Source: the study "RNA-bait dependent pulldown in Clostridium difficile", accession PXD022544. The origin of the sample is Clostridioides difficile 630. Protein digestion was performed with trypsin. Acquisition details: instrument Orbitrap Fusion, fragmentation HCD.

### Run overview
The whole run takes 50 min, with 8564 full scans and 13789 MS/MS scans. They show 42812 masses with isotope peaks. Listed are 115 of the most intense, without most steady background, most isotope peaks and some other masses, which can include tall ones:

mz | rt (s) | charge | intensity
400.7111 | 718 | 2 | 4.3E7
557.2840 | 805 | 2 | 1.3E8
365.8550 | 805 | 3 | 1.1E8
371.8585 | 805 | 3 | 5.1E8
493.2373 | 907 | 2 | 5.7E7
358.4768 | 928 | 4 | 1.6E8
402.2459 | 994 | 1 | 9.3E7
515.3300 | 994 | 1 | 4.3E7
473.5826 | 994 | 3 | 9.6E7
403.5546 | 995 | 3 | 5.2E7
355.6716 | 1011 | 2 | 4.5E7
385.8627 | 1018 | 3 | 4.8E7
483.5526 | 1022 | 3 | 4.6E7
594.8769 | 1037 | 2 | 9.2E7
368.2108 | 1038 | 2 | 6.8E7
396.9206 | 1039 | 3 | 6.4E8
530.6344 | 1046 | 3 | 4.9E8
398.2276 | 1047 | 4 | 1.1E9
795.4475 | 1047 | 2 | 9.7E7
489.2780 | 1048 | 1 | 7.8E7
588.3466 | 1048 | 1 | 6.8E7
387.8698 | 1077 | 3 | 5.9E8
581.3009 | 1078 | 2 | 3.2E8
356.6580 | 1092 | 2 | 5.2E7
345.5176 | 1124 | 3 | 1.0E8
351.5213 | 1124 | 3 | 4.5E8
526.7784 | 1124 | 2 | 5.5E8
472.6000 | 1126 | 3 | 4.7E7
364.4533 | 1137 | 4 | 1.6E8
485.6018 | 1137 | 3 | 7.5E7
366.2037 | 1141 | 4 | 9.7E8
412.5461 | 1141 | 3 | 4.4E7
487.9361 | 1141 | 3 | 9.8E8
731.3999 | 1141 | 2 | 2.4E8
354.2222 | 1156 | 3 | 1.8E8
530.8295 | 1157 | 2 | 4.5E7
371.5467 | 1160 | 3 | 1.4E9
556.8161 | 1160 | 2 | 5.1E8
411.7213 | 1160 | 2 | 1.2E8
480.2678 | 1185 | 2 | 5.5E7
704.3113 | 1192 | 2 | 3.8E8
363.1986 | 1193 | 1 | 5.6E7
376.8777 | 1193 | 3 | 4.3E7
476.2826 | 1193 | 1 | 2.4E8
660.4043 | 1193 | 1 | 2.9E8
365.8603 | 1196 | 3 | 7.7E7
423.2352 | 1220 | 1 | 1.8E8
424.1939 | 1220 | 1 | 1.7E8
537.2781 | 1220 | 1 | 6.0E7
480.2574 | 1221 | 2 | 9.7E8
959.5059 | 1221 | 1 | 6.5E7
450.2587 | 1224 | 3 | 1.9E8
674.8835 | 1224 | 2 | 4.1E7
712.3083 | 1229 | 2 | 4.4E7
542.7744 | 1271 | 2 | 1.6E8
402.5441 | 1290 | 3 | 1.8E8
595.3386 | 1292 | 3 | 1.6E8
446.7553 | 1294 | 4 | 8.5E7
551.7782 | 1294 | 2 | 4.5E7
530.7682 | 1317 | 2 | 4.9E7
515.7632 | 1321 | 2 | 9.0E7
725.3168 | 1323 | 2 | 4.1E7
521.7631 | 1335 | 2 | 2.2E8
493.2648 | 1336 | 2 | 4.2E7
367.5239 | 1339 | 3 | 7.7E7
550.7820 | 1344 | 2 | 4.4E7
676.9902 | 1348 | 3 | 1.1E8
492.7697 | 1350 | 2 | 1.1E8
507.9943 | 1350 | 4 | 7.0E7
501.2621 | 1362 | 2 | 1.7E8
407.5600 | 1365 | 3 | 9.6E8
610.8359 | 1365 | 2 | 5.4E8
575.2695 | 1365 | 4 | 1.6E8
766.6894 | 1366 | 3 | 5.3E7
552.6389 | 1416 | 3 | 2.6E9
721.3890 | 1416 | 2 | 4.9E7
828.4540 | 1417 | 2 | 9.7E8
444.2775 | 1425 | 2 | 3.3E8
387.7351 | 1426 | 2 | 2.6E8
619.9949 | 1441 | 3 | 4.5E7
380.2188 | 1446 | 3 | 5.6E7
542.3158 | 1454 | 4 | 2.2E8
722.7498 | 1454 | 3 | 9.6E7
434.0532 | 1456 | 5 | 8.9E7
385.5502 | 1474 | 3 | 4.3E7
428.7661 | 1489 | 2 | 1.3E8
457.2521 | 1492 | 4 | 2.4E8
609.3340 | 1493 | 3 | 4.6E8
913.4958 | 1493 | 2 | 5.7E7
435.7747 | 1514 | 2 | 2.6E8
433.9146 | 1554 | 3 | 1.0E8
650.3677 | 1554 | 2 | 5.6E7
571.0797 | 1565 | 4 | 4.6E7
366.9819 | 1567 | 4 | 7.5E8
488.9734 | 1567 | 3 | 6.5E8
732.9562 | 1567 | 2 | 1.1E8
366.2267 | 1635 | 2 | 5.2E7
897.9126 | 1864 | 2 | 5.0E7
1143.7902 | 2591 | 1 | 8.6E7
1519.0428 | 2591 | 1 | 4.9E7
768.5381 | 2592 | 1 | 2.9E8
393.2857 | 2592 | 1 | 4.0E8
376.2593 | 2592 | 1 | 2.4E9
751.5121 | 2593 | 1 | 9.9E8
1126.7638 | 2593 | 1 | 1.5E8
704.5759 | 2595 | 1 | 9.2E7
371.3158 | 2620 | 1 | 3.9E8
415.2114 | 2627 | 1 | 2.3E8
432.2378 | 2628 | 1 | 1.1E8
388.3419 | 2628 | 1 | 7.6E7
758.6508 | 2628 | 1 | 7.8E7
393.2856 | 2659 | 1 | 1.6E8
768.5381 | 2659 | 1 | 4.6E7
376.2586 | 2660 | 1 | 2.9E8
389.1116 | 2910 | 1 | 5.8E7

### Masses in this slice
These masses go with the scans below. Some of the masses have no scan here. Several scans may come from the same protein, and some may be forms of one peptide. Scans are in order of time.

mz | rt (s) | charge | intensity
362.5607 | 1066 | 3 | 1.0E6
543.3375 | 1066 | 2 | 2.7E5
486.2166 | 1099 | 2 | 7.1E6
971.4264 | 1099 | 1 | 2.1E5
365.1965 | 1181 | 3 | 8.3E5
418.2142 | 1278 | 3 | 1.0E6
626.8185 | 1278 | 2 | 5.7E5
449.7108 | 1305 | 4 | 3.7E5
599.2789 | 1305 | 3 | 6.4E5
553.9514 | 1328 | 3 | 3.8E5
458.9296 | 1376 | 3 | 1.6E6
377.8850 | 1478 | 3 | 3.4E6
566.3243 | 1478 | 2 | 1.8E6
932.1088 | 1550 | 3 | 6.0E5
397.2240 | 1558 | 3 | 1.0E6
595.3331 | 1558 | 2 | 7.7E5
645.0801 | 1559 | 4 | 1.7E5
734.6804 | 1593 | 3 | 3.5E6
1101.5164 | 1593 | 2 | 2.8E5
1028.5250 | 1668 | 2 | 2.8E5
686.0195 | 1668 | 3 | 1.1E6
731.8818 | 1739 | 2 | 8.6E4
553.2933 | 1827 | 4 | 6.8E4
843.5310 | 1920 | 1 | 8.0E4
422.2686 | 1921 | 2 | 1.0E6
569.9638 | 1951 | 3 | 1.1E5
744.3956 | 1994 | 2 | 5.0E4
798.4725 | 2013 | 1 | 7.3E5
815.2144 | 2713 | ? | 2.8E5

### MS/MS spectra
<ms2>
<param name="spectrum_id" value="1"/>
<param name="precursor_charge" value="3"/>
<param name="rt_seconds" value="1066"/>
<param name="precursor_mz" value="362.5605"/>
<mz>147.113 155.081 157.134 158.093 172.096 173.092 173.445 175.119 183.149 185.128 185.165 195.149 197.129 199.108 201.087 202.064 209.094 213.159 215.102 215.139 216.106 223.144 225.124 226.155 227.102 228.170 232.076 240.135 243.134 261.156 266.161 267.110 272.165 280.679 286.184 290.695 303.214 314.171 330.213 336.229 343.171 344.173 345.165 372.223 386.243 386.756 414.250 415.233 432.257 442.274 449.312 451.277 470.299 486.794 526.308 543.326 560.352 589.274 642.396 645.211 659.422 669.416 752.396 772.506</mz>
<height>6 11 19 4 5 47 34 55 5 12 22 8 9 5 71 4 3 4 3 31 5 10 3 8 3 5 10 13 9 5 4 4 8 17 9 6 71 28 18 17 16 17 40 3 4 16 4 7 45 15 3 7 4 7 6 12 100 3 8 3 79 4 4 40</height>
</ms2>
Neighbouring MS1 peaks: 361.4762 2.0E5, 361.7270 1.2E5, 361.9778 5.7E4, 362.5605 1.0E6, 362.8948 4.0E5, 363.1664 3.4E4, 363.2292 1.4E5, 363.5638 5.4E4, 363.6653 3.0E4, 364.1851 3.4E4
Interpretation: IAELVKEKR - 99%
Protein: DNA gyrase subunit A (gyrA, Q18C90)
Fragment annotation: a2 = 157.134; y1-17 = 158.093; internal-AE-28 = 173.092; y1 = 175.119; b2 = 185.128; internal-LV-28 = 185.165; internal-AE = 201.087; internal-LV = 213.159; internal-EL-28 = 215.139; internal-EL-18 = 225.124; internal-VK = 228.170; internal-EL = 243.134; y4-17^2+ = 272.165; y4^2+ = 280.679; y2-17 = 286.184; y2 = 303.214; b3 = 314.171; y5^2+ = 330.213; internal-KEK = 386.243; y6^2+ = 386.756; y3-18 = 414.250; y3-17 = 415.233; y3 = 432.257; y7-18^2+ = 442.274; y7^2+ = 451.277; internal-ELVK = 470.299; y8^2+ = 486.794; y4-17 = 543.326; y4 = 560.352; y5-17 = 642.396; y5 = 659.422; y6 = 772.506

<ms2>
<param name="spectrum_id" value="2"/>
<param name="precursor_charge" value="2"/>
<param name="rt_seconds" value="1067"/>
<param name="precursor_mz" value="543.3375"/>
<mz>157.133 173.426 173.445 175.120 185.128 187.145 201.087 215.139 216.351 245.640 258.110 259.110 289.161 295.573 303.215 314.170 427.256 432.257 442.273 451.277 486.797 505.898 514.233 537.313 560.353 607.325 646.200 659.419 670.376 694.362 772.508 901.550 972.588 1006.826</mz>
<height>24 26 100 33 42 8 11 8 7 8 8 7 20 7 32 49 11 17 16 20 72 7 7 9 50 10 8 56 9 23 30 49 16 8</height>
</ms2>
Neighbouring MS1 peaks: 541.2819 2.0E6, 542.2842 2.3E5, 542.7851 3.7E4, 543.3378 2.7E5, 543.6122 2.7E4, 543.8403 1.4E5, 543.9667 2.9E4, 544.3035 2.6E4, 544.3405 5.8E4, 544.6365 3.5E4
Same neutral mass as scan 1, at another charge and at about the same time. Recurring here: scan 1's y1, y2, y3, y4, y5, y6, y7^2+ and y8^2+.
Interpretation: IAELVKEKR - 99%
Protein: DNA gyrase subunit A (gyrA, Q18C90)
Fragment annotation: a2 = 157.133; y1 = 175.120; b2 = 185.128; internal-AE = 201.087; y2 = 303.215; b3 = 314.170; b4 = 427.256; y3 = 432.257; y7-18^2+ = 442.273; y7^2+ = 451.277; y8^2+ = 486.797; y4 = 560.353; y5 = 659.419; y6 = 772.508; y7 = 901.550; y8 = 972.588

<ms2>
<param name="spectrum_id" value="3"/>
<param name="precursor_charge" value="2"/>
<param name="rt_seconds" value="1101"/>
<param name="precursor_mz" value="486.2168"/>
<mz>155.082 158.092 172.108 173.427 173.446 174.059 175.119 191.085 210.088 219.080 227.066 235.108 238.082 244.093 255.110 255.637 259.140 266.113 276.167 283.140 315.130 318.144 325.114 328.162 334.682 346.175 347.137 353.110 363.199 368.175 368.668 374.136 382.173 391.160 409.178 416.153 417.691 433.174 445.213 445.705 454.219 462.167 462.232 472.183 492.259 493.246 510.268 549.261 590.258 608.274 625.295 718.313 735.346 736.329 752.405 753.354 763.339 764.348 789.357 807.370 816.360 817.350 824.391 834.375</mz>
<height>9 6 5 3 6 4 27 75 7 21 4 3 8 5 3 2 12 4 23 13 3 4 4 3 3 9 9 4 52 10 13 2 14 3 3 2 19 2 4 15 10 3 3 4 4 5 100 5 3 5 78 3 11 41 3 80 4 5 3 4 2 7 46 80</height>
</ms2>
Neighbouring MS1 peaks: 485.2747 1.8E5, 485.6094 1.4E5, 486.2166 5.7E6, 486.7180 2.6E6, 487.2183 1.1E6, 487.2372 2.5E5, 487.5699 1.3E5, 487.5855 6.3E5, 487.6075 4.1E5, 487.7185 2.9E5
Interpretation: M[Oxidation]AQDFSTR - 99%
Protein: DNA gyrase subunit A (gyrA, Q18C90)
Fragment annotation: b2-64 = 155.082; y1-17 = 158.092; y1 = 175.119; a2 = 191.085; b2 = 219.080; internal-FS = 235.108; internal-QD = 244.093; y4^2+ = 255.637; y2-17 = 259.140; y2 = 276.167; b3-64 = 283.140; internal-AQD = 315.130; y3-17 = 346.175; b3 = 347.137; y3 = 363.199; y6-18^2+ = 368.175; y6-17^2+ = 368.668; internal-QDF = 391.160; precursor-64^2+ = 454.219; b4 = 462.167; y4-18 = 492.259; y4-17 = 493.246; y4 = 510.268; y5-17 = 608.274; y5 = 625.295; y6-18 = 735.346; y6-17 = 736.329; y6 = 753.354; y7-17 = 807.370; y7 = 824.391

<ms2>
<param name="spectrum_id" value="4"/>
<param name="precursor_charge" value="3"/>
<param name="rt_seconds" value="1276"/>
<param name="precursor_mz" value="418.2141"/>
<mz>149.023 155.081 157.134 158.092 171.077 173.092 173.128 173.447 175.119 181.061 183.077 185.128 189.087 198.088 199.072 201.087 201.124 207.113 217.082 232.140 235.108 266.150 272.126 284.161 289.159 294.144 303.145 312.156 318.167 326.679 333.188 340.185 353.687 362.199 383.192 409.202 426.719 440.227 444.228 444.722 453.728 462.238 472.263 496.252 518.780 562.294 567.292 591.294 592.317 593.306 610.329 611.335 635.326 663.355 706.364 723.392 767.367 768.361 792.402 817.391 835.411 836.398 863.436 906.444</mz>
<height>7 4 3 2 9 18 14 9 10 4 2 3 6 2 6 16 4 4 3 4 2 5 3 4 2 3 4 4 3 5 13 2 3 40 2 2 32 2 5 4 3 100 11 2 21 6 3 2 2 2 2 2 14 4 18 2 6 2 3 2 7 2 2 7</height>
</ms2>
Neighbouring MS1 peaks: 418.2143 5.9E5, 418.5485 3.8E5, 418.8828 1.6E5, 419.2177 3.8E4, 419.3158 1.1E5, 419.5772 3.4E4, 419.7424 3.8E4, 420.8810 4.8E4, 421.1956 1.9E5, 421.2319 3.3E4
Interpretation: ESIAEAYRTGR - 99%
Protein: DNA gyrase subunit A (gyrA, Q18C90)
Fragment annotation: internal-IA-28 = 157.134; y1-17 = 158.092; internal-AE-28 = 173.092; internal-SI-28 = 173.128; y1 = 175.119; internal-AE-18 = 183.077; internal-IA = 185.128; a2 = 189.087; b2-18 = 199.072; internal-AE = 201.087; internal-SI = 201.124; internal-AY-28 = 207.113; b2 = 217.082; y2 = 232.140; internal-AY = 235.108; internal-AEA = 272.126; b3-18 = 312.156; y5-17^2+ = 318.167; y5^2+ = 326.679; y3 = 333.188; y6-17^2+ = 353.687; y6^2+ = 362.199; b4-18 = 383.192; y7^2+ = 426.719; y8-17^2+ = 453.728; y8^2+ = 462.238; y4-17 = 472.263; y9^2+ = 518.780; y10^2+ = 562.294; y5-17 = 635.326; y6-17 = 706.364; y6 = 723.392; y7-17 = 835.411; y8-17 = 906.444

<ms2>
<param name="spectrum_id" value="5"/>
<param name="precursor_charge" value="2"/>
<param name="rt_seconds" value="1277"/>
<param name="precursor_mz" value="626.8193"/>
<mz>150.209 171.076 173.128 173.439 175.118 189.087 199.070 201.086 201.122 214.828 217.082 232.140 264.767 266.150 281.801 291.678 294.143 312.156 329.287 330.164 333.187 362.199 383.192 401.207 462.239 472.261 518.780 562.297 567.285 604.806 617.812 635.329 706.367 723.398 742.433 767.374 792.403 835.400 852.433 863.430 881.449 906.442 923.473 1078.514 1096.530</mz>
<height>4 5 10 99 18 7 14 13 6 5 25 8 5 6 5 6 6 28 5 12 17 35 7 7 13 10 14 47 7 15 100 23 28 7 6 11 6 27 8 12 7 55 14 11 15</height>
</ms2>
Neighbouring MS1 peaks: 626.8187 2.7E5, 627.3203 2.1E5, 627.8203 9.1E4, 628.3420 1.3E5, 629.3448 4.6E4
The same neutral mass as scan 4, at another charge and at about the same time. Shared peaks include scan 4's y1, y2, y3, y6, y6^2+, y8^2+, y9^2+ and y10^2+.
Interpretation: ESIAEAYRTGR - 99%
Protein: DNA gyrase subunit A (gyrA, Q18C90)
Fragment annotation: internal-SI-28 = 173.128; y1 = 175.118; a2 = 189.087; b2-18 = 199.070; internal-AE = 201.086; internal-SI = 201.122; b2 = 217.082; y2 = 232.140; b3-18 = 312.156; b3 = 330.164; y3 = 333.187; y6^2+ = 362.199; b4-18 = 383.192; b4 = 401.207; y8^2+ = 462.239; y4-17 = 472.261; y9^2+ = 518.780; y10^2+ = 562.297; precursor-18^2+ = 617.812; y5-17 = 635.329; y6-17 = 706.367; y6 = 723.398; y7-17 = 835.400; y7 = 852.433; y8-17 = 906.442; y8 = 923.473; b10 = 1078.514

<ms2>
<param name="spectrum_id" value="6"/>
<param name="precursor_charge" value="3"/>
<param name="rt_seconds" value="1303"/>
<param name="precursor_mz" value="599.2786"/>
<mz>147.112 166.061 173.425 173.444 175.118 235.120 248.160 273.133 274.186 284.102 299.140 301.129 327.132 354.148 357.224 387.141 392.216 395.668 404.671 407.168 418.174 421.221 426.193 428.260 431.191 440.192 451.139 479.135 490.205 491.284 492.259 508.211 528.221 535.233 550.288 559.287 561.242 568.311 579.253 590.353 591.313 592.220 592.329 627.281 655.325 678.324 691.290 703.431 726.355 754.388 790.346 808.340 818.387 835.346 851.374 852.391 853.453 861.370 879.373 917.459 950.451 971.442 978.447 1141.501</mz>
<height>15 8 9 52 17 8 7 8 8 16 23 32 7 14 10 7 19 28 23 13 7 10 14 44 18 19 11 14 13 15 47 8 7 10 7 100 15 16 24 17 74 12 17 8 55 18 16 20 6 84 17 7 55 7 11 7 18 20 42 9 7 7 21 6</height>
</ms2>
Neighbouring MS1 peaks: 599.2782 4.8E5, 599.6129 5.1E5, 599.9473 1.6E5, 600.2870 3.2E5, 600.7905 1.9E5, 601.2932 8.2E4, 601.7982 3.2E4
Interpretation: YHPHGDTAVYYAM[Oxidation]VR - 99%
Protein: DNA gyrase subunit A (gyrA, Q18C90)
Fragment annotation: y1 = 175.118; a2 = 273.133; y2 = 274.186; b2 = 301.129; b6^2+ = 354.148; y3-64 = 357.224; b7-18^2+ = 395.668; b7^2+ = 404.671; internal-PHGD = 407.168; y3 = 421.221; y4-64 = 428.260; b8-18^2+ = 431.191; b8^2+ = 440.192; y4 = 492.259; internal-PHGDT = 508.211; b4 = 535.233; internal-PHGDTA = 579.253; y5 = 655.325; y6-64 = 754.388; b7 = 808.340; y6 = 818.387; a8 = 851.374; y7-64 = 853.453; b8-18 = 861.370; b8 = 879.373; y7 = 917.459; a9 = 950.451; b9 = 978.447; b10 = 1141.501

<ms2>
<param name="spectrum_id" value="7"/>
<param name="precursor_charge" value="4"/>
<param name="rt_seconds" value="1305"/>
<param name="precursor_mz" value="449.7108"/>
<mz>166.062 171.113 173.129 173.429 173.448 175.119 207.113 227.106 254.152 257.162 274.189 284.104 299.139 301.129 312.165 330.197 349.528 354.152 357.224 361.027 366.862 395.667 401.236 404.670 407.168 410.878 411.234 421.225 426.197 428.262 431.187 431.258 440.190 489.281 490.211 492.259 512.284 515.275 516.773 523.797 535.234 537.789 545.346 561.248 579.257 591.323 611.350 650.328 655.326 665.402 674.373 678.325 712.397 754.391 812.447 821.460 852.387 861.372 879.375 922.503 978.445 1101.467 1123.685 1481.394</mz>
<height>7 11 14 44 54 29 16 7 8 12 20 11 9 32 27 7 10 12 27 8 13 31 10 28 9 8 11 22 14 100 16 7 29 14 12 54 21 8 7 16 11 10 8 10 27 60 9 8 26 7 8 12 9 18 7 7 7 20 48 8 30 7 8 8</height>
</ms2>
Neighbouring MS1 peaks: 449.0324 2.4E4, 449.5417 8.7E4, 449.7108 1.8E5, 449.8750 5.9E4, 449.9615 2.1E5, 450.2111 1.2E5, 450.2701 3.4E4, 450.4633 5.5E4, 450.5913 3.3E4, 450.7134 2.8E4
The same neutral mass as scan 6, in a different charge state and at about the same time. Recurring here: scan 6's b8, b8^2+, b9, y1, y2, y3, y4 and y5.
Interpretation: YHPHGDTAVYYAM[Oxidation]VR - 99%
Protein: DNA gyrase subunit A (gyrA, Q18C90)
Fragment annotation: y1 = 175.119; y2-17 = 257.162; y2 = 274.189; b2 = 301.129; b6^2+ = 354.152; y3-64 = 357.224; b7-18^2+ = 395.667; b7^2+ = 404.670; internal-PHGD = 407.168; y3 = 421.225; y4-64 = 428.262; b8-18^2+ = 431.187; b8^2+ = 440.190; y4 = 492.259; b4 = 535.234; internal-PHGDTA = 579.257; y5-64 = 591.323; y5 = 655.326; y6-64 = 754.391; b8-18 = 861.372; b8 = 879.375; b9 = 978.445

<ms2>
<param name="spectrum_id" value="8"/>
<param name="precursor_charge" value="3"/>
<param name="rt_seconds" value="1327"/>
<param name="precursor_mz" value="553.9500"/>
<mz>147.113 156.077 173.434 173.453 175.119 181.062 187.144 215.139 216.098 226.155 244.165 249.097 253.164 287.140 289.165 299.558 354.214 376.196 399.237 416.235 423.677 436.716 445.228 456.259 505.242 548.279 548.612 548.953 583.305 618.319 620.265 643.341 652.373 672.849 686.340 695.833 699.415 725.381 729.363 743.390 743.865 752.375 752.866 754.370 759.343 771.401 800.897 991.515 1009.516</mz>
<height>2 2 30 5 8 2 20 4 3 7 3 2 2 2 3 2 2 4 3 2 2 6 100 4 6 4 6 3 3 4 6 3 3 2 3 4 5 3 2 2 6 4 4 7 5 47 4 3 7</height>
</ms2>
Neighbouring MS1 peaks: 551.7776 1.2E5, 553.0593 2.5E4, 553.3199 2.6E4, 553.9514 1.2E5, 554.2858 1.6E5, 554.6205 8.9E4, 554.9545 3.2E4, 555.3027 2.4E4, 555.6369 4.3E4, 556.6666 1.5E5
Interpretation: RIEGISDLRDESNR - 99%
Protein: DNA gyrase subunit A (gyrA, Q18C90)
Fragment annotation: y1 = 175.119; b2-17 = 253.164; y2 = 289.165; y3 = 376.196; b3 = 399.237; y7-17^2+ = 436.716; y7^2+ = 445.228; b4 = 456.259; y4 = 505.242; precursor-17^3+ = 548.279; precursor-17^3+ isotope = 548.612; y5 = 620.265; b12^2+ = 686.340; y12^2+ = 695.833; y13-17^2+ = 743.865; y13^2+ = 752.375; b7-17 = 754.370; y6-17 = 759.343; b7 = 771.401

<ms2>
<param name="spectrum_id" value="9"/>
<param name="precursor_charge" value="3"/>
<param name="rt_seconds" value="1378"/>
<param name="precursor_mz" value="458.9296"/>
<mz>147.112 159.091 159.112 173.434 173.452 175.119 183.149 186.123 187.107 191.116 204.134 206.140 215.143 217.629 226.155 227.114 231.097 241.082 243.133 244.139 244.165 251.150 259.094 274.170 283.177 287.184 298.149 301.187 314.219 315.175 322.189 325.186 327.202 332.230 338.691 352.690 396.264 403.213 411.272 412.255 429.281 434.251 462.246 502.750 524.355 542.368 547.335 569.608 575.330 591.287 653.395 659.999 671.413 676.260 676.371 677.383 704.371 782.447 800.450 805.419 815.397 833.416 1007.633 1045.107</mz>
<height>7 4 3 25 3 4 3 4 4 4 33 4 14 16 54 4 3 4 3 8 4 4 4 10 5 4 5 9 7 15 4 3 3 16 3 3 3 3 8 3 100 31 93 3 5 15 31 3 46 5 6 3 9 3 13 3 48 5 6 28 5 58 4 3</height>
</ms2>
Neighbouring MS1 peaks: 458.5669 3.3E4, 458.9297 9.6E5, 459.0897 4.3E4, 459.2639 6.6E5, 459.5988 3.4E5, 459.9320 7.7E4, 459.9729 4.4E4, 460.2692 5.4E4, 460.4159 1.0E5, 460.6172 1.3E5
Interpretation: SRAFIEELPKGK - 99%
Protein: DNA gyrase subunit A (gyrA, Q18C90)
Fragment annotation: y1 = 147.112; y2-18 = 186.123; y2-17 = 187.107; y2 = 204.134; y4^2+ = 215.143; internal-PK = 226.155; b2-17 = 227.114; internal-EE-28 = 231.097; internal-EE-18 = 241.082; internal-IE = 243.133; b2 = 244.139; internal-EE = 259.094; internal-PKG = 283.177; a3 = 287.184; b3-17 = 298.149; y3-18 = 314.219; b3 = 315.175; y6-18^2+ = 327.202; y3 = 332.230; b6^2+ = 352.690; y4-18 = 411.272; y4-17 = 412.255; y4 = 429.281; a4 = 434.251; b4 = 462.246; y5 = 542.368; a5 = 547.335; b5 = 575.330; y6-18 = 653.395; y6 = 671.413; b6 = 704.371; y7-18 = 782.447; y7 = 800.450; a7 = 805.419; b7-18 = 815.397; b7 = 833.416

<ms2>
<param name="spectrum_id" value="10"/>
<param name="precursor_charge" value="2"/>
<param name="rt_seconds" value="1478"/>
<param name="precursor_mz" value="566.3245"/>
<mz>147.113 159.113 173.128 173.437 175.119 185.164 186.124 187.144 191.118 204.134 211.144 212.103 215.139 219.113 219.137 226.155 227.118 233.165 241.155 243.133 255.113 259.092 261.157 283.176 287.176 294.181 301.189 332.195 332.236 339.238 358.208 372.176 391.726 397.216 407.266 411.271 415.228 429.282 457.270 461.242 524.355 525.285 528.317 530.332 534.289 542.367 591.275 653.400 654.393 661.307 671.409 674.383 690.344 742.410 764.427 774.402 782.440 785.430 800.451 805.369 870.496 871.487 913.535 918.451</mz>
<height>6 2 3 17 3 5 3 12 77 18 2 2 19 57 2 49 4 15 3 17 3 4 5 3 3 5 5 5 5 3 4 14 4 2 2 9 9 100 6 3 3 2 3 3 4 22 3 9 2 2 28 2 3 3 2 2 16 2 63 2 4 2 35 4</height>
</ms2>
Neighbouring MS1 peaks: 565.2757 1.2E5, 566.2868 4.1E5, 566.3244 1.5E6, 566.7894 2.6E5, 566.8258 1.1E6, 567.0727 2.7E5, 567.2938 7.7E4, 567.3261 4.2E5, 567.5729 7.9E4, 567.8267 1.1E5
Relative to scan 9, the neutral mass is about 243.13 Da lighter. The peaks in common include scan 9's y1, y2, y4, y5, y6 and y7. Moved by the same mass: that scan's b4 to 219.113 (b2 here), b5 to 332.195 (b3 here), b6 to 461.242 (b4 here).
Interpretation: AFIEELPKGK - 99%
Protein: DNA gyrase subunit A (gyrA, Q18C90)
Fragment annotation: y1 = 147.113; y2-18 = 186.124; a2 = 191.118; y2 = 204.134; internal-LP = 211.144; internal-IE-28 = 215.139; b2 = 219.113; internal-PK = 226.155; internal-IE = 243.133; internal-EE = 259.092; internal-PKG = 283.176; b3 = 332.195; internal-LPK = 339.238; internal-IEE = 372.176; y7-18^2+ = 391.726; y4-18 = 411.271; y4 = 429.282; y8^2+ = 457.270; b4 = 461.242; y5 = 542.367; y6-18 = 653.400; y6 = 671.409; y7-18 = 782.440; y7 = 800.451; y8 = 913.535

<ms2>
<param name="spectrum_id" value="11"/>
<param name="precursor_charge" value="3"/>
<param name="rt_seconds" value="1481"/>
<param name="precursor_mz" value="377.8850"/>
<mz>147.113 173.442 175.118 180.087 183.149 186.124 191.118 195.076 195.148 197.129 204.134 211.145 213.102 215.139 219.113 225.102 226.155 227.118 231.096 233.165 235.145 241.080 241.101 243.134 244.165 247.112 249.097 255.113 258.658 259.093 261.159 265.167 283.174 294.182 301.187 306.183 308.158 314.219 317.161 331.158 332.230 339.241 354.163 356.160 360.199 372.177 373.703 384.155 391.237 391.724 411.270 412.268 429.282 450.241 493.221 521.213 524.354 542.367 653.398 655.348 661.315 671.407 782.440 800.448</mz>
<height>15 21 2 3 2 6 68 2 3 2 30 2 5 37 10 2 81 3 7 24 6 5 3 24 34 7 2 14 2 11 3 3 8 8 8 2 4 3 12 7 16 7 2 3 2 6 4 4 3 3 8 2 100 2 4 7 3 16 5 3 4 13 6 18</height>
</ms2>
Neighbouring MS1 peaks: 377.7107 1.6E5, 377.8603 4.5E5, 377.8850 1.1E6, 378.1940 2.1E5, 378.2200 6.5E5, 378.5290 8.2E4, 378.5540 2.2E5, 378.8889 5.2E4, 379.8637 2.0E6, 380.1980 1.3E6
Same neutral mass as scan 10, at another charge and at about the same time. Shared peaks include scan 10's b2, y1, y2, y4, y5, y6 and y7.
Interpretation: AFIEELPKGK - 99%
Protein: DNA gyrase subunit A (gyrA, Q18C90)
Fragment annotation: y1 = 147.113; internal-LP-28 = 183.149; y2-18 = 186.124; a2 = 191.118; y2 = 204.134; internal-LP = 211.145; internal-IE-28 = 215.139; b2 = 219.113; internal-PK = 226.155; internal-EE-28 = 231.096; internal-FI-28 = 233.165; internal-EE-18 = 241.080; internal-IE = 243.134; internal-EE = 259.093; internal-FI = 261.159; internal-PKG = 283.174; y3-18 = 314.219; y3 = 332.230; internal-LPK = 339.241; internal-IEE-18 = 354.163; internal-IEE = 372.177; y7-18^2+ = 391.724; y4-18 = 411.270; y4 = 429.282; y5 = 542.367; y6-18 = 653.398; y6 = 671.407; y7-18 = 782.440; y7 = 800.448

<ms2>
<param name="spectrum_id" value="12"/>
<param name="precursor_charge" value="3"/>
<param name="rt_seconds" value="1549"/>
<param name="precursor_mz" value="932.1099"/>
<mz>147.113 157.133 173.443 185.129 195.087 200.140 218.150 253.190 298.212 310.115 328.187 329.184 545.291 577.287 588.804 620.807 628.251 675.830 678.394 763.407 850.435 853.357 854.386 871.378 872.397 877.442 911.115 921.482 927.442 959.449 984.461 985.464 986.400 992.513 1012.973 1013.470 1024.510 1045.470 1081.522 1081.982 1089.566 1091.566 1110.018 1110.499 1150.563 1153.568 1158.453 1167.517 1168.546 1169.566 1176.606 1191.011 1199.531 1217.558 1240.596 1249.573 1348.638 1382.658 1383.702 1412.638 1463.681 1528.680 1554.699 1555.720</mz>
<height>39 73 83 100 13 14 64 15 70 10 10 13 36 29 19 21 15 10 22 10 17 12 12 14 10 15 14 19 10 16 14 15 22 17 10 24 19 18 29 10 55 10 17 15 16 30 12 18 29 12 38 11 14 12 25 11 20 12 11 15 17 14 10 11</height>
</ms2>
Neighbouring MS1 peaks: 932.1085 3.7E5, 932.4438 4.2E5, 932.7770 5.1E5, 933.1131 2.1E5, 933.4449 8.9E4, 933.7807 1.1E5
Interpretation: ALLVDGHGNFGSVDGDSPAAM[Oxidation]RYTEAK - 35%
Protein: DNA gyrase subunit A (gyrA, Q18C90), if the peptide is right
Fragment annotation: y1 = 147.113; a2 = 157.133; b2 = 185.129; internal-GH = 195.087; y2-18 = 200.140; y2 = 218.150; b3 = 298.212; internal-DGH = 310.115; internal-LVD = 328.187; y3-18 = 329.184; y10-64^2+ = 545.291; y10^2+ = 577.287; y11-64^2+ = 588.804; y11^2+ = 620.807; b8 = 763.407; y7-64 = 850.435; b9 = 877.442; y8-64 = 921.482; y18^2+ = 959.449; y8 = 985.464; y9-64 = 992.513; b10 = 1024.510; b11 = 1081.522; y10-64 = 1089.566; b12-18 = 1150.563; y10 = 1153.568; y23-64^2+ = 1167.517; y11-64 = 1176.606; y23-17^2+ = 1191.011; y23^2+ = 1199.531; y11 = 1240.596; b14 = 1382.658; y13 = 1412.638; y14-64 = 1463.681; b16 = 1554.699

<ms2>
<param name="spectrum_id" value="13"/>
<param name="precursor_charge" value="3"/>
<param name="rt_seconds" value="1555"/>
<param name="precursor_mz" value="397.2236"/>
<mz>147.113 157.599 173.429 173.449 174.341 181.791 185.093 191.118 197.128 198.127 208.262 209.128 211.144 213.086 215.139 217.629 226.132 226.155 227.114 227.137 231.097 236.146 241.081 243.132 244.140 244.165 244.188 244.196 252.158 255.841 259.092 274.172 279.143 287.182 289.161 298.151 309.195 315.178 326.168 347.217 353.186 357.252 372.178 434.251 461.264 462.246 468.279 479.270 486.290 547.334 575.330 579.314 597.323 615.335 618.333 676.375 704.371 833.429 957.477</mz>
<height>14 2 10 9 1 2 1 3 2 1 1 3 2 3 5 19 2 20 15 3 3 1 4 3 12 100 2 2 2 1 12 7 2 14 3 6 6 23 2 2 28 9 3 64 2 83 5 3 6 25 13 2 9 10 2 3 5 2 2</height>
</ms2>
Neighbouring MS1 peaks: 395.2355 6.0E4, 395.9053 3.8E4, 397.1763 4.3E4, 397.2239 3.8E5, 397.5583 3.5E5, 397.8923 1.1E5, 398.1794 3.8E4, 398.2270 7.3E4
Compared with scan 9, this peptide measures about 185.12 Da lighter. Shared peaks include scan 9's b2, b3, b4, b5, b6 and y1. Shifted by that mass: scan 9's y4 to 244.165 (y2 here), y5 to 357.252 (y3 here), y6 to 486.290 (y4 here), y7 to 615.335 (y5 here).
Interpretation: SRAFIEELPK - 99%
Protein: DNA gyrase subunit A (gyrA, Q18C90)
Fragment annotation: y1 = 147.113; internal-LP = 211.144; internal-IE-28 = 215.139; b2-18 = 226.132; y2-18 = 226.155; b2-17 = 227.114; y2-17 = 227.137; internal-EE-28 = 231.097; internal-EE-18 = 241.081; internal-IE = 243.132; b2 = 244.140; y2 = 244.165; internal-EE = 259.092; a3 = 287.182; b3-17 = 298.151; b3 = 315.178; y3 = 357.252; internal-IEE = 372.178; a4 = 434.251; b4 = 462.246; y4-18 = 468.279; y4 = 486.290; a5 = 547.334; b5 = 575.330; y5-18 = 597.323; y5 = 615.335; a6 = 676.375; b6 = 704.371

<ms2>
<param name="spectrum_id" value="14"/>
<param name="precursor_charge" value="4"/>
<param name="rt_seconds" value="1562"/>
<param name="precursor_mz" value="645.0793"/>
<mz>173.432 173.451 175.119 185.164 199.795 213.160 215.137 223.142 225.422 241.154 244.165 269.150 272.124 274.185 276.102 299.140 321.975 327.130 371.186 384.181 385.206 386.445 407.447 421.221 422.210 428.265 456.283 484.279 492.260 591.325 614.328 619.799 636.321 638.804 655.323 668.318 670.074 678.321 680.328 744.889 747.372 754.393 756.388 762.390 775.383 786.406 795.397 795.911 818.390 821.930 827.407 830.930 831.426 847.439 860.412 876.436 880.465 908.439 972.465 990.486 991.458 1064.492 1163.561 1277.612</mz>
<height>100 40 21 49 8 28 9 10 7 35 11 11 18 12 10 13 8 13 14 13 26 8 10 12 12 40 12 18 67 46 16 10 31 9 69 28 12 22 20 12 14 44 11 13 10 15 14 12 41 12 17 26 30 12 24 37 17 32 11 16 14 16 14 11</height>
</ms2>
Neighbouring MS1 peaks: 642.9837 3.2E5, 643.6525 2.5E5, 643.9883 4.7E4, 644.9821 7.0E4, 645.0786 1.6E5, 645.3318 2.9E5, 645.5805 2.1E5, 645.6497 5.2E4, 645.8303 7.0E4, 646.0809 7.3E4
Compared with scan 7, the neutral mass is about 781.47 Da heavier. Shared peaks include scan 7's y1, y2, y3, y4 and y5. Shifted by that mass, divided by the ion's charge: that scan's b6^2+ to 744.889 (b14^2+ here), b7^2+ to 795.397 (b15^2+ here), b8^2+ to 830.930 (b16^2+ here).
Interpretation: IVGDVLGKYHPHGDTAVYYAM[Oxidation]VR - 99%
Protein: DNA gyrase subunit A (gyrA, Q18C90)
Fragment annotation: y1 = 175.119; a2 = 185.164; b2 = 213.160; internal-VGD = 272.124; y2 = 274.185; b4 = 385.206; y3 = 421.221; a5 = 456.283; b5 = 484.279; y4 = 492.260; y5-64 = 591.325; y5 = 655.323; b14^2+ = 744.889; b15-18^2+ = 786.406; b15^2+ = 795.397; y6 = 818.390; b16-18^2+ = 821.930; b16^2+ = 830.930; b16^2+ isotope = 831.426; b17^2+ = 880.465

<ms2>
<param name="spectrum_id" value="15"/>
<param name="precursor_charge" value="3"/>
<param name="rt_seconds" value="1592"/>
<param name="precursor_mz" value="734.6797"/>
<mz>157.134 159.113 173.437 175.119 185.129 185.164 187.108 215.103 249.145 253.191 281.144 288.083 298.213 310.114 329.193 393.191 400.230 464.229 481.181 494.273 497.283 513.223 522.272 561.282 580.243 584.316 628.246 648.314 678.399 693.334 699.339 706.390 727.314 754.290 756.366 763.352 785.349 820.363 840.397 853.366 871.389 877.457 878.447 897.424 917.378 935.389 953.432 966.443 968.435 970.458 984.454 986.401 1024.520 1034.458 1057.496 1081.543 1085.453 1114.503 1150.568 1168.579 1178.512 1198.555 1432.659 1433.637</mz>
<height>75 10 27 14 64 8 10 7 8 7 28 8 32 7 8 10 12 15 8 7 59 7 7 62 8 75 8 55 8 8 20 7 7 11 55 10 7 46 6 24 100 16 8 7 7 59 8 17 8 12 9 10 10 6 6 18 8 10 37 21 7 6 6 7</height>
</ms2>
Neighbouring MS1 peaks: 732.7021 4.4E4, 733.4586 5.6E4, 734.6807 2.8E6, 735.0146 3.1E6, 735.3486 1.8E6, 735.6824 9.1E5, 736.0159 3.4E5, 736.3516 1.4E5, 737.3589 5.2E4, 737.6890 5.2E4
Interpretation: ALLVDGHGNFGSVDGDSPASMR - 45% / ALLVDGHGNFGSVDGDSPAAM[Oxidation]R - 45%
More than one sequence is compatible with the scan.
Protein: a variant or close relative of DNA gyrase subunit A (gyrA, Q18C90), if the peptide is right
Fragment annotation, taking the likeliest candidate: a2 = 157.134; internal-SV-28 = 159.113; y1 = 175.119; b2 = 185.129; internal-SV = 187.108; internal-VD = 215.103; y5^2+ = 281.144; internal-DGD = 288.083; b3 = 298.213; internal-DGH = 310.114; y3 = 393.191; y4 = 464.229; y5 = 561.282; y6 = 648.314; b7 = 706.390; y8 = 820.363; b9 = 877.457; y9-18 = 917.378; y9 = 935.389; b10 = 1024.520; y10 = 1034.458; b11 = 1081.543; b12-18 = 1150.568; b12 = 1168.579; y12 = 1178.512

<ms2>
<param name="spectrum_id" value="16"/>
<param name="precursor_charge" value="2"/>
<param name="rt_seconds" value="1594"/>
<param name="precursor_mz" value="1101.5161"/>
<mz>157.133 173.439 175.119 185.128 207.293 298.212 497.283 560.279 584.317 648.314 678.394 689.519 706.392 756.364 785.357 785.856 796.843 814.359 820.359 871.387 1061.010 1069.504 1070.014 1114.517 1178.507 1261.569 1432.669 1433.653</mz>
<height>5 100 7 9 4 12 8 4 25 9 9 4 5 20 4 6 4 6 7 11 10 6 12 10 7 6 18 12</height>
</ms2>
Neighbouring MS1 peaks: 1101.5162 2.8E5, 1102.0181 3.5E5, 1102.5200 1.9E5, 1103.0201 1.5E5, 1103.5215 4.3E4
Interpretation: ALLVDGHGNFGSVDGDSPAAM[Oxidation]R - 35%
Protein: DNA gyrase subunit A (gyrA, Q18C90), if the peptide is right
Fragment annotation: a2 = 157.133; y1 = 175.119; b2 = 185.128; b3 = 298.212; y5-64 = 497.283; y6-64 = 584.317; y6 = 648.314; a7 = 678.394; b7 = 706.392; y8-64 = 756.364; y8 = 820.359; y9-64 = 871.387; y12-64 = 1114.517; y12 = 1178.507

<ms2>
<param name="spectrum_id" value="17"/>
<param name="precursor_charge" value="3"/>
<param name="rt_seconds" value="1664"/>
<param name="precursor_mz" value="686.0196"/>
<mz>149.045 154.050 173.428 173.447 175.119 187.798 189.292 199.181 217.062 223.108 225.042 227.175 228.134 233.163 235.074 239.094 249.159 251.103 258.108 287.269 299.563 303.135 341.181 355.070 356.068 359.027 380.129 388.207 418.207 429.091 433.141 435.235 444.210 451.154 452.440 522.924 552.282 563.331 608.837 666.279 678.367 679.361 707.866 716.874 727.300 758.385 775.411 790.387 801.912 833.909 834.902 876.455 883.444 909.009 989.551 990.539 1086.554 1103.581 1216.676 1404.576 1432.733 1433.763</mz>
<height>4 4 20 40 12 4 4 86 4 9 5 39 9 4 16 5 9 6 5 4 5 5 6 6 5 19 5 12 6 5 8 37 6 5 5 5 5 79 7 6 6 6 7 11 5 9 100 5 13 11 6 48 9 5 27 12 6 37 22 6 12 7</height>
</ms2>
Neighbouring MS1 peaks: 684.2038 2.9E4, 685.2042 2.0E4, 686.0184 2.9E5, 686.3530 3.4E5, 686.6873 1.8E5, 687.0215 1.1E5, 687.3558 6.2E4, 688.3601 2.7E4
Interpretation: ILYSM[Oxidation]SELNLTPDKPYR - 99%
Protein: DNA gyrase subunit A (gyrA, Q18C90)
Fragment annotation: y1 = 175.119; a2 = 199.181; internal-SM[Oxidation]-18 = 217.062; internal-YS-28 = 223.108; b2 = 227.175; internal-LN = 228.134; internal-SM[Oxidation] = 235.074; internal-YS = 251.103; internal-PDK = 341.181; y6^2+ = 388.207; y3-17 = 418.207; y3 = 435.235; internal-SELN = 444.210; y4 = 563.331; y10^2+ = 608.837; y5 = 678.367; y12-18^2+ = 707.866; y12^2+ = 716.874; y6-17 = 758.385; y6 = 775.411; y13^2+ = 790.387; y14-64^2+ = 801.912; y14^2+ = 833.909; y7 = 876.455; y8 = 989.551; y9-17 = 1086.554; y9 = 1103.581; y10 = 1216.676; y12 = 1432.733

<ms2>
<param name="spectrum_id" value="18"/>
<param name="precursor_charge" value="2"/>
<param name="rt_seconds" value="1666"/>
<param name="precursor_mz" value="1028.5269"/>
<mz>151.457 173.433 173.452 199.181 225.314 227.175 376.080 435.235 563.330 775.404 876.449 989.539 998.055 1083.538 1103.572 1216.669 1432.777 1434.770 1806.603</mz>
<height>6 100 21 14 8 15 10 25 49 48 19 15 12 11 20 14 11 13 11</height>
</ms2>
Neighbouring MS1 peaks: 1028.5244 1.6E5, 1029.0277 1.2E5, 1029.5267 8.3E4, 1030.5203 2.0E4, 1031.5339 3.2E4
The same neutral mass as scan 17, in a different charge state and at about the same time. The peaks in common include that scan's b2, y3, y4, y6, y7, y8, y9 and y10.
Interpretation: ILYSM[Oxidation]SELNLTPDKPYR - 99%
Protein: DNA gyrase subunit A (gyrA, Q18C90)
Fragment annotation: a2 = 199.181; b2 = 227.175; y3 = 435.235; y4 = 563.330; y6 = 775.404; y7 = 876.449; y8 = 989.539; y9 = 1103.572; y10 = 1216.669

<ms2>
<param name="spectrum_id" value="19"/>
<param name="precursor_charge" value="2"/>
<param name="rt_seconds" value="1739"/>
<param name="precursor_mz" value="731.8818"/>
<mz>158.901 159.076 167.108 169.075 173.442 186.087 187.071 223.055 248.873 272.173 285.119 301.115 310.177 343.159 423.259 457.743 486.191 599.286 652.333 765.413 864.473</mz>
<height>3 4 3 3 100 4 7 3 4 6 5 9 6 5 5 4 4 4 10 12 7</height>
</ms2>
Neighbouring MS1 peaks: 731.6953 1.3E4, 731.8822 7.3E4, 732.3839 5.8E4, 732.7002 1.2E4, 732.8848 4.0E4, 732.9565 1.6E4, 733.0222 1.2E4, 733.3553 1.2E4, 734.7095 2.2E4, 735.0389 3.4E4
Interpretation: DANANIVLNN[Deamidated]LYK - 70% / DANANIVLN[Deamidated]NLYK - 30%
The peaks do not settle the modification site.
Protein: DNA gyrase subunit A (gyrA, Q18C90)
Fragment annotation, taking the likeliest candidate: a2 = 159.076; b2 = 187.071; b3 = 301.115; y2 = 310.177; internal-LNN[Deamidated] = 343.159; y3 = 423.259; b5 = 486.191; b6 = 599.286; y5 = 652.333; y6 = 765.413; y7 = 864.473

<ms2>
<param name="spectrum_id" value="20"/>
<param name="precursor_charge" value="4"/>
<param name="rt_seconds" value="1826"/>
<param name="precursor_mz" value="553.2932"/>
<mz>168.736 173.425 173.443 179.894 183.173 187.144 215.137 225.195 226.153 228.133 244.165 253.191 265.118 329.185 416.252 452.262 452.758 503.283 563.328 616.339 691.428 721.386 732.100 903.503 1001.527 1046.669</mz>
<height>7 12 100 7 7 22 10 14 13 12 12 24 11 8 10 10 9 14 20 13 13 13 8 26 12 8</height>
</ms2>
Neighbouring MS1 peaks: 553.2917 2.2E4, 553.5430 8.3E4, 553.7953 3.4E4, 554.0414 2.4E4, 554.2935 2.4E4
Interpretation: [Delta:H(2)C(2)]-ILYSM[Oxidation]SELNLTPDKPYRK - 40%
Protein: DNA gyrase subunit A (gyrA, Q18C90), if the peptide is right
Fragment annotation: a2 = 225.195; b2 = 253.191; b3 = 416.252; y7^2+ = 452.262; b4 = 503.283; y4 = 563.328; y10^2+ = 616.339; y5 = 691.428; y7 = 903.503

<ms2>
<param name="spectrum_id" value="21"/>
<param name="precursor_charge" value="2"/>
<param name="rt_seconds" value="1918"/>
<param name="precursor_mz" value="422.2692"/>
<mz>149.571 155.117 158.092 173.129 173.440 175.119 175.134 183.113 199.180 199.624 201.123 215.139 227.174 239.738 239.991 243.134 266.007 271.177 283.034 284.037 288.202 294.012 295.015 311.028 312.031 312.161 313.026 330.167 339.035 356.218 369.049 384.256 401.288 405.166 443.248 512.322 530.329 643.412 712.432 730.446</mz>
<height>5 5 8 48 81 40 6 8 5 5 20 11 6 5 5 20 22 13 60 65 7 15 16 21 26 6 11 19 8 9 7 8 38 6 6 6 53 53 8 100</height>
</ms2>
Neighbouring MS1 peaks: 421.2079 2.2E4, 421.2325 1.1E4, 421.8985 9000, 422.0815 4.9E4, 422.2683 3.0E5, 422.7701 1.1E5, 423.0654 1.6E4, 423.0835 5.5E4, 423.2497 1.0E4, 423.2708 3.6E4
Interpretation: LSLELLR - 99%
Protein: DNA gyrase subunit A (gyrA, Q18C90)
Fragment annotation: y1-17 = 158.092; a2 = 173.129; y1 = 175.119; b2-18 = 183.113; internal-LL-28 = 199.180; b2 = 201.123; internal-LE-28 = 215.139; internal-LL = 227.174; internal-LE = 243.134; y2-17 = 271.177; y2 = 288.202; internal-SLE = 330.167; internal-LEL = 356.218; y3-17 = 384.256; y3 = 401.288; b4 = 443.248; y4-18 = 512.322; y4 = 530.329; y5 = 643.412; y6-18 = 712.432; y6 = 730.446

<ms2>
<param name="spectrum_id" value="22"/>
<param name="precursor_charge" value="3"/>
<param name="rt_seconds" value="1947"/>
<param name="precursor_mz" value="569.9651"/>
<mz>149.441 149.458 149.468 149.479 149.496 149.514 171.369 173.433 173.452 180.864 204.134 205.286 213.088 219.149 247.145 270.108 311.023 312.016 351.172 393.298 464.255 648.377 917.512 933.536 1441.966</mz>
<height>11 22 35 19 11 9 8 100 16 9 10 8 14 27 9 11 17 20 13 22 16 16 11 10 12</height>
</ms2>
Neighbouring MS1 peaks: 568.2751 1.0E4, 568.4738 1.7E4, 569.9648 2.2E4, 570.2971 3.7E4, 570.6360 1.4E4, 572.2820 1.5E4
Interpretation: FVQGPDFPTAAIIM[Oxidation]GK - 90%
Protein: DNA gyrase subunit A (gyrA, Q18C90)
Fragment annotation: y2 = 204.134; a2 = 219.149; b2 = 247.145; internal-GPD = 270.108; y3 = 351.172; y4 = 464.255; y6 = 648.377; y9 = 917.512

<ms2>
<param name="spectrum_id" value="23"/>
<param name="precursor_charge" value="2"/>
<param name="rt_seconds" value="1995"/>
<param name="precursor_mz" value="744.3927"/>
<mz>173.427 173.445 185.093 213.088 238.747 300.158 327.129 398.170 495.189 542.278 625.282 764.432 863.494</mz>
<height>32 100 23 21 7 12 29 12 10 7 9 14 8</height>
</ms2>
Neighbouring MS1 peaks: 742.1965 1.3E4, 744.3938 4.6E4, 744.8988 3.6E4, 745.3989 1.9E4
Interpretation: [Delta:H(2)C(2)]-DANANIVLNNLYK - 40%
Protein: DNA gyrase subunit A (gyrA, Q18C90), if the peptide is right
Fragment annotation: a2 = 185.093; b2 = 213.088; b3 = 327.129; b4 = 398.170; b5-17 = 495.189; b6 = 625.282; y6 = 764.432; y7 = 863.494

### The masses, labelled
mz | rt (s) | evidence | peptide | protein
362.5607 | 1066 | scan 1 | IAELVKEKR | gyrA
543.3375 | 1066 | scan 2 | IAELVKEKR | gyrA
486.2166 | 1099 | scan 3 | M[Oxidation]AQDFSTR | gyrA
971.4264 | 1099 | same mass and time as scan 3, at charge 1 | M[Oxidation]AQDFSTR | gyrA
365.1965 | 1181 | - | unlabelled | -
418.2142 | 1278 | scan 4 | ESIAEAYRTGR | gyrA
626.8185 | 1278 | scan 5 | ESIAEAYRTGR | gyrA
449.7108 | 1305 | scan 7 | YHPHGDTAVYYAM[Oxidation]VR | gyrA
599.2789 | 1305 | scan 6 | YHPHGDTAVYYAM[Oxidation]VR | gyrA
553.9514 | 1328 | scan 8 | RIEGISDLRDESNR | gyrA
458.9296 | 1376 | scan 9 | SRAFIEELPKGK | gyrA
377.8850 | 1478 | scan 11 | AFIEELPKGK | gyrA
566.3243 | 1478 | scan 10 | AFIEELPKGK | gyrA
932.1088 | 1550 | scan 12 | ALLVDGHGNFGSVDGDSPAAM[Oxidation]RYTEAK (only a guess) | gyrA, if the peptide is right
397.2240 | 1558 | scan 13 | SRAFIEELPK | gyrA
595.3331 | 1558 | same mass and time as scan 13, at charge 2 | SRAFIEELPK | gyrA
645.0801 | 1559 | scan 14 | IVGDVLGKYHPHGDTAVYYAM[Oxidation]VR | gyrA
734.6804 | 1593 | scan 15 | ALLVDGHGNFGSVDGDSPASMR (only a guess) | a variant or close relative of gyrA, if the peptide is right
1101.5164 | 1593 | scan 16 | ALLVDGHGNFGSVDGDSPAAM[Oxidation]R (only a guess) | gyrA, if the peptide is right
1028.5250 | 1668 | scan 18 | ILYSM[Oxidation]SELNLTPDKPYR | gyrA
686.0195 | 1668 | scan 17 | ILYSM[Oxidation]SELNLTPDKPYR | gyrA
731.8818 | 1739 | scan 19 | DANANIVLNN[Deamidated]LYK (site uncertain) | gyrA
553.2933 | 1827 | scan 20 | [Delta:H(2)C(2)]-ILYSM[Oxidation]SELNLTPDKPYRK (only a guess) | gyrA, if the peptide is right
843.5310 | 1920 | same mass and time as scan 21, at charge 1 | LSLELLR | gyrA
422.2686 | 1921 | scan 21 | LSLELLR | gyrA
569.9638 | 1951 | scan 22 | FVQGPDFPTAAIIM[Oxidation]GK | gyrA
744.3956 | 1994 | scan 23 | [Delta:H(2)C(2)]-DANANIVLNNLYK (only a guess) | gyrA, if the peptide is right
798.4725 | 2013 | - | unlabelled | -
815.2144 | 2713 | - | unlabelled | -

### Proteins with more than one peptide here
- Scans 1, 2, 3, 4, 5, 6, 7, 8, 9, 10, 11, 13, 14, 17, 18, 19, 21 and 22: 13 peptides of DNA gyrase subunit A (gyrA, Q18C90). These scans cover residues 47-63, 68-98, 129-135, 210-236, 243-254, 275-296 and 308-320 of its 808 residues. Scans 12, 15, 16, 20 and 23 may belong here too.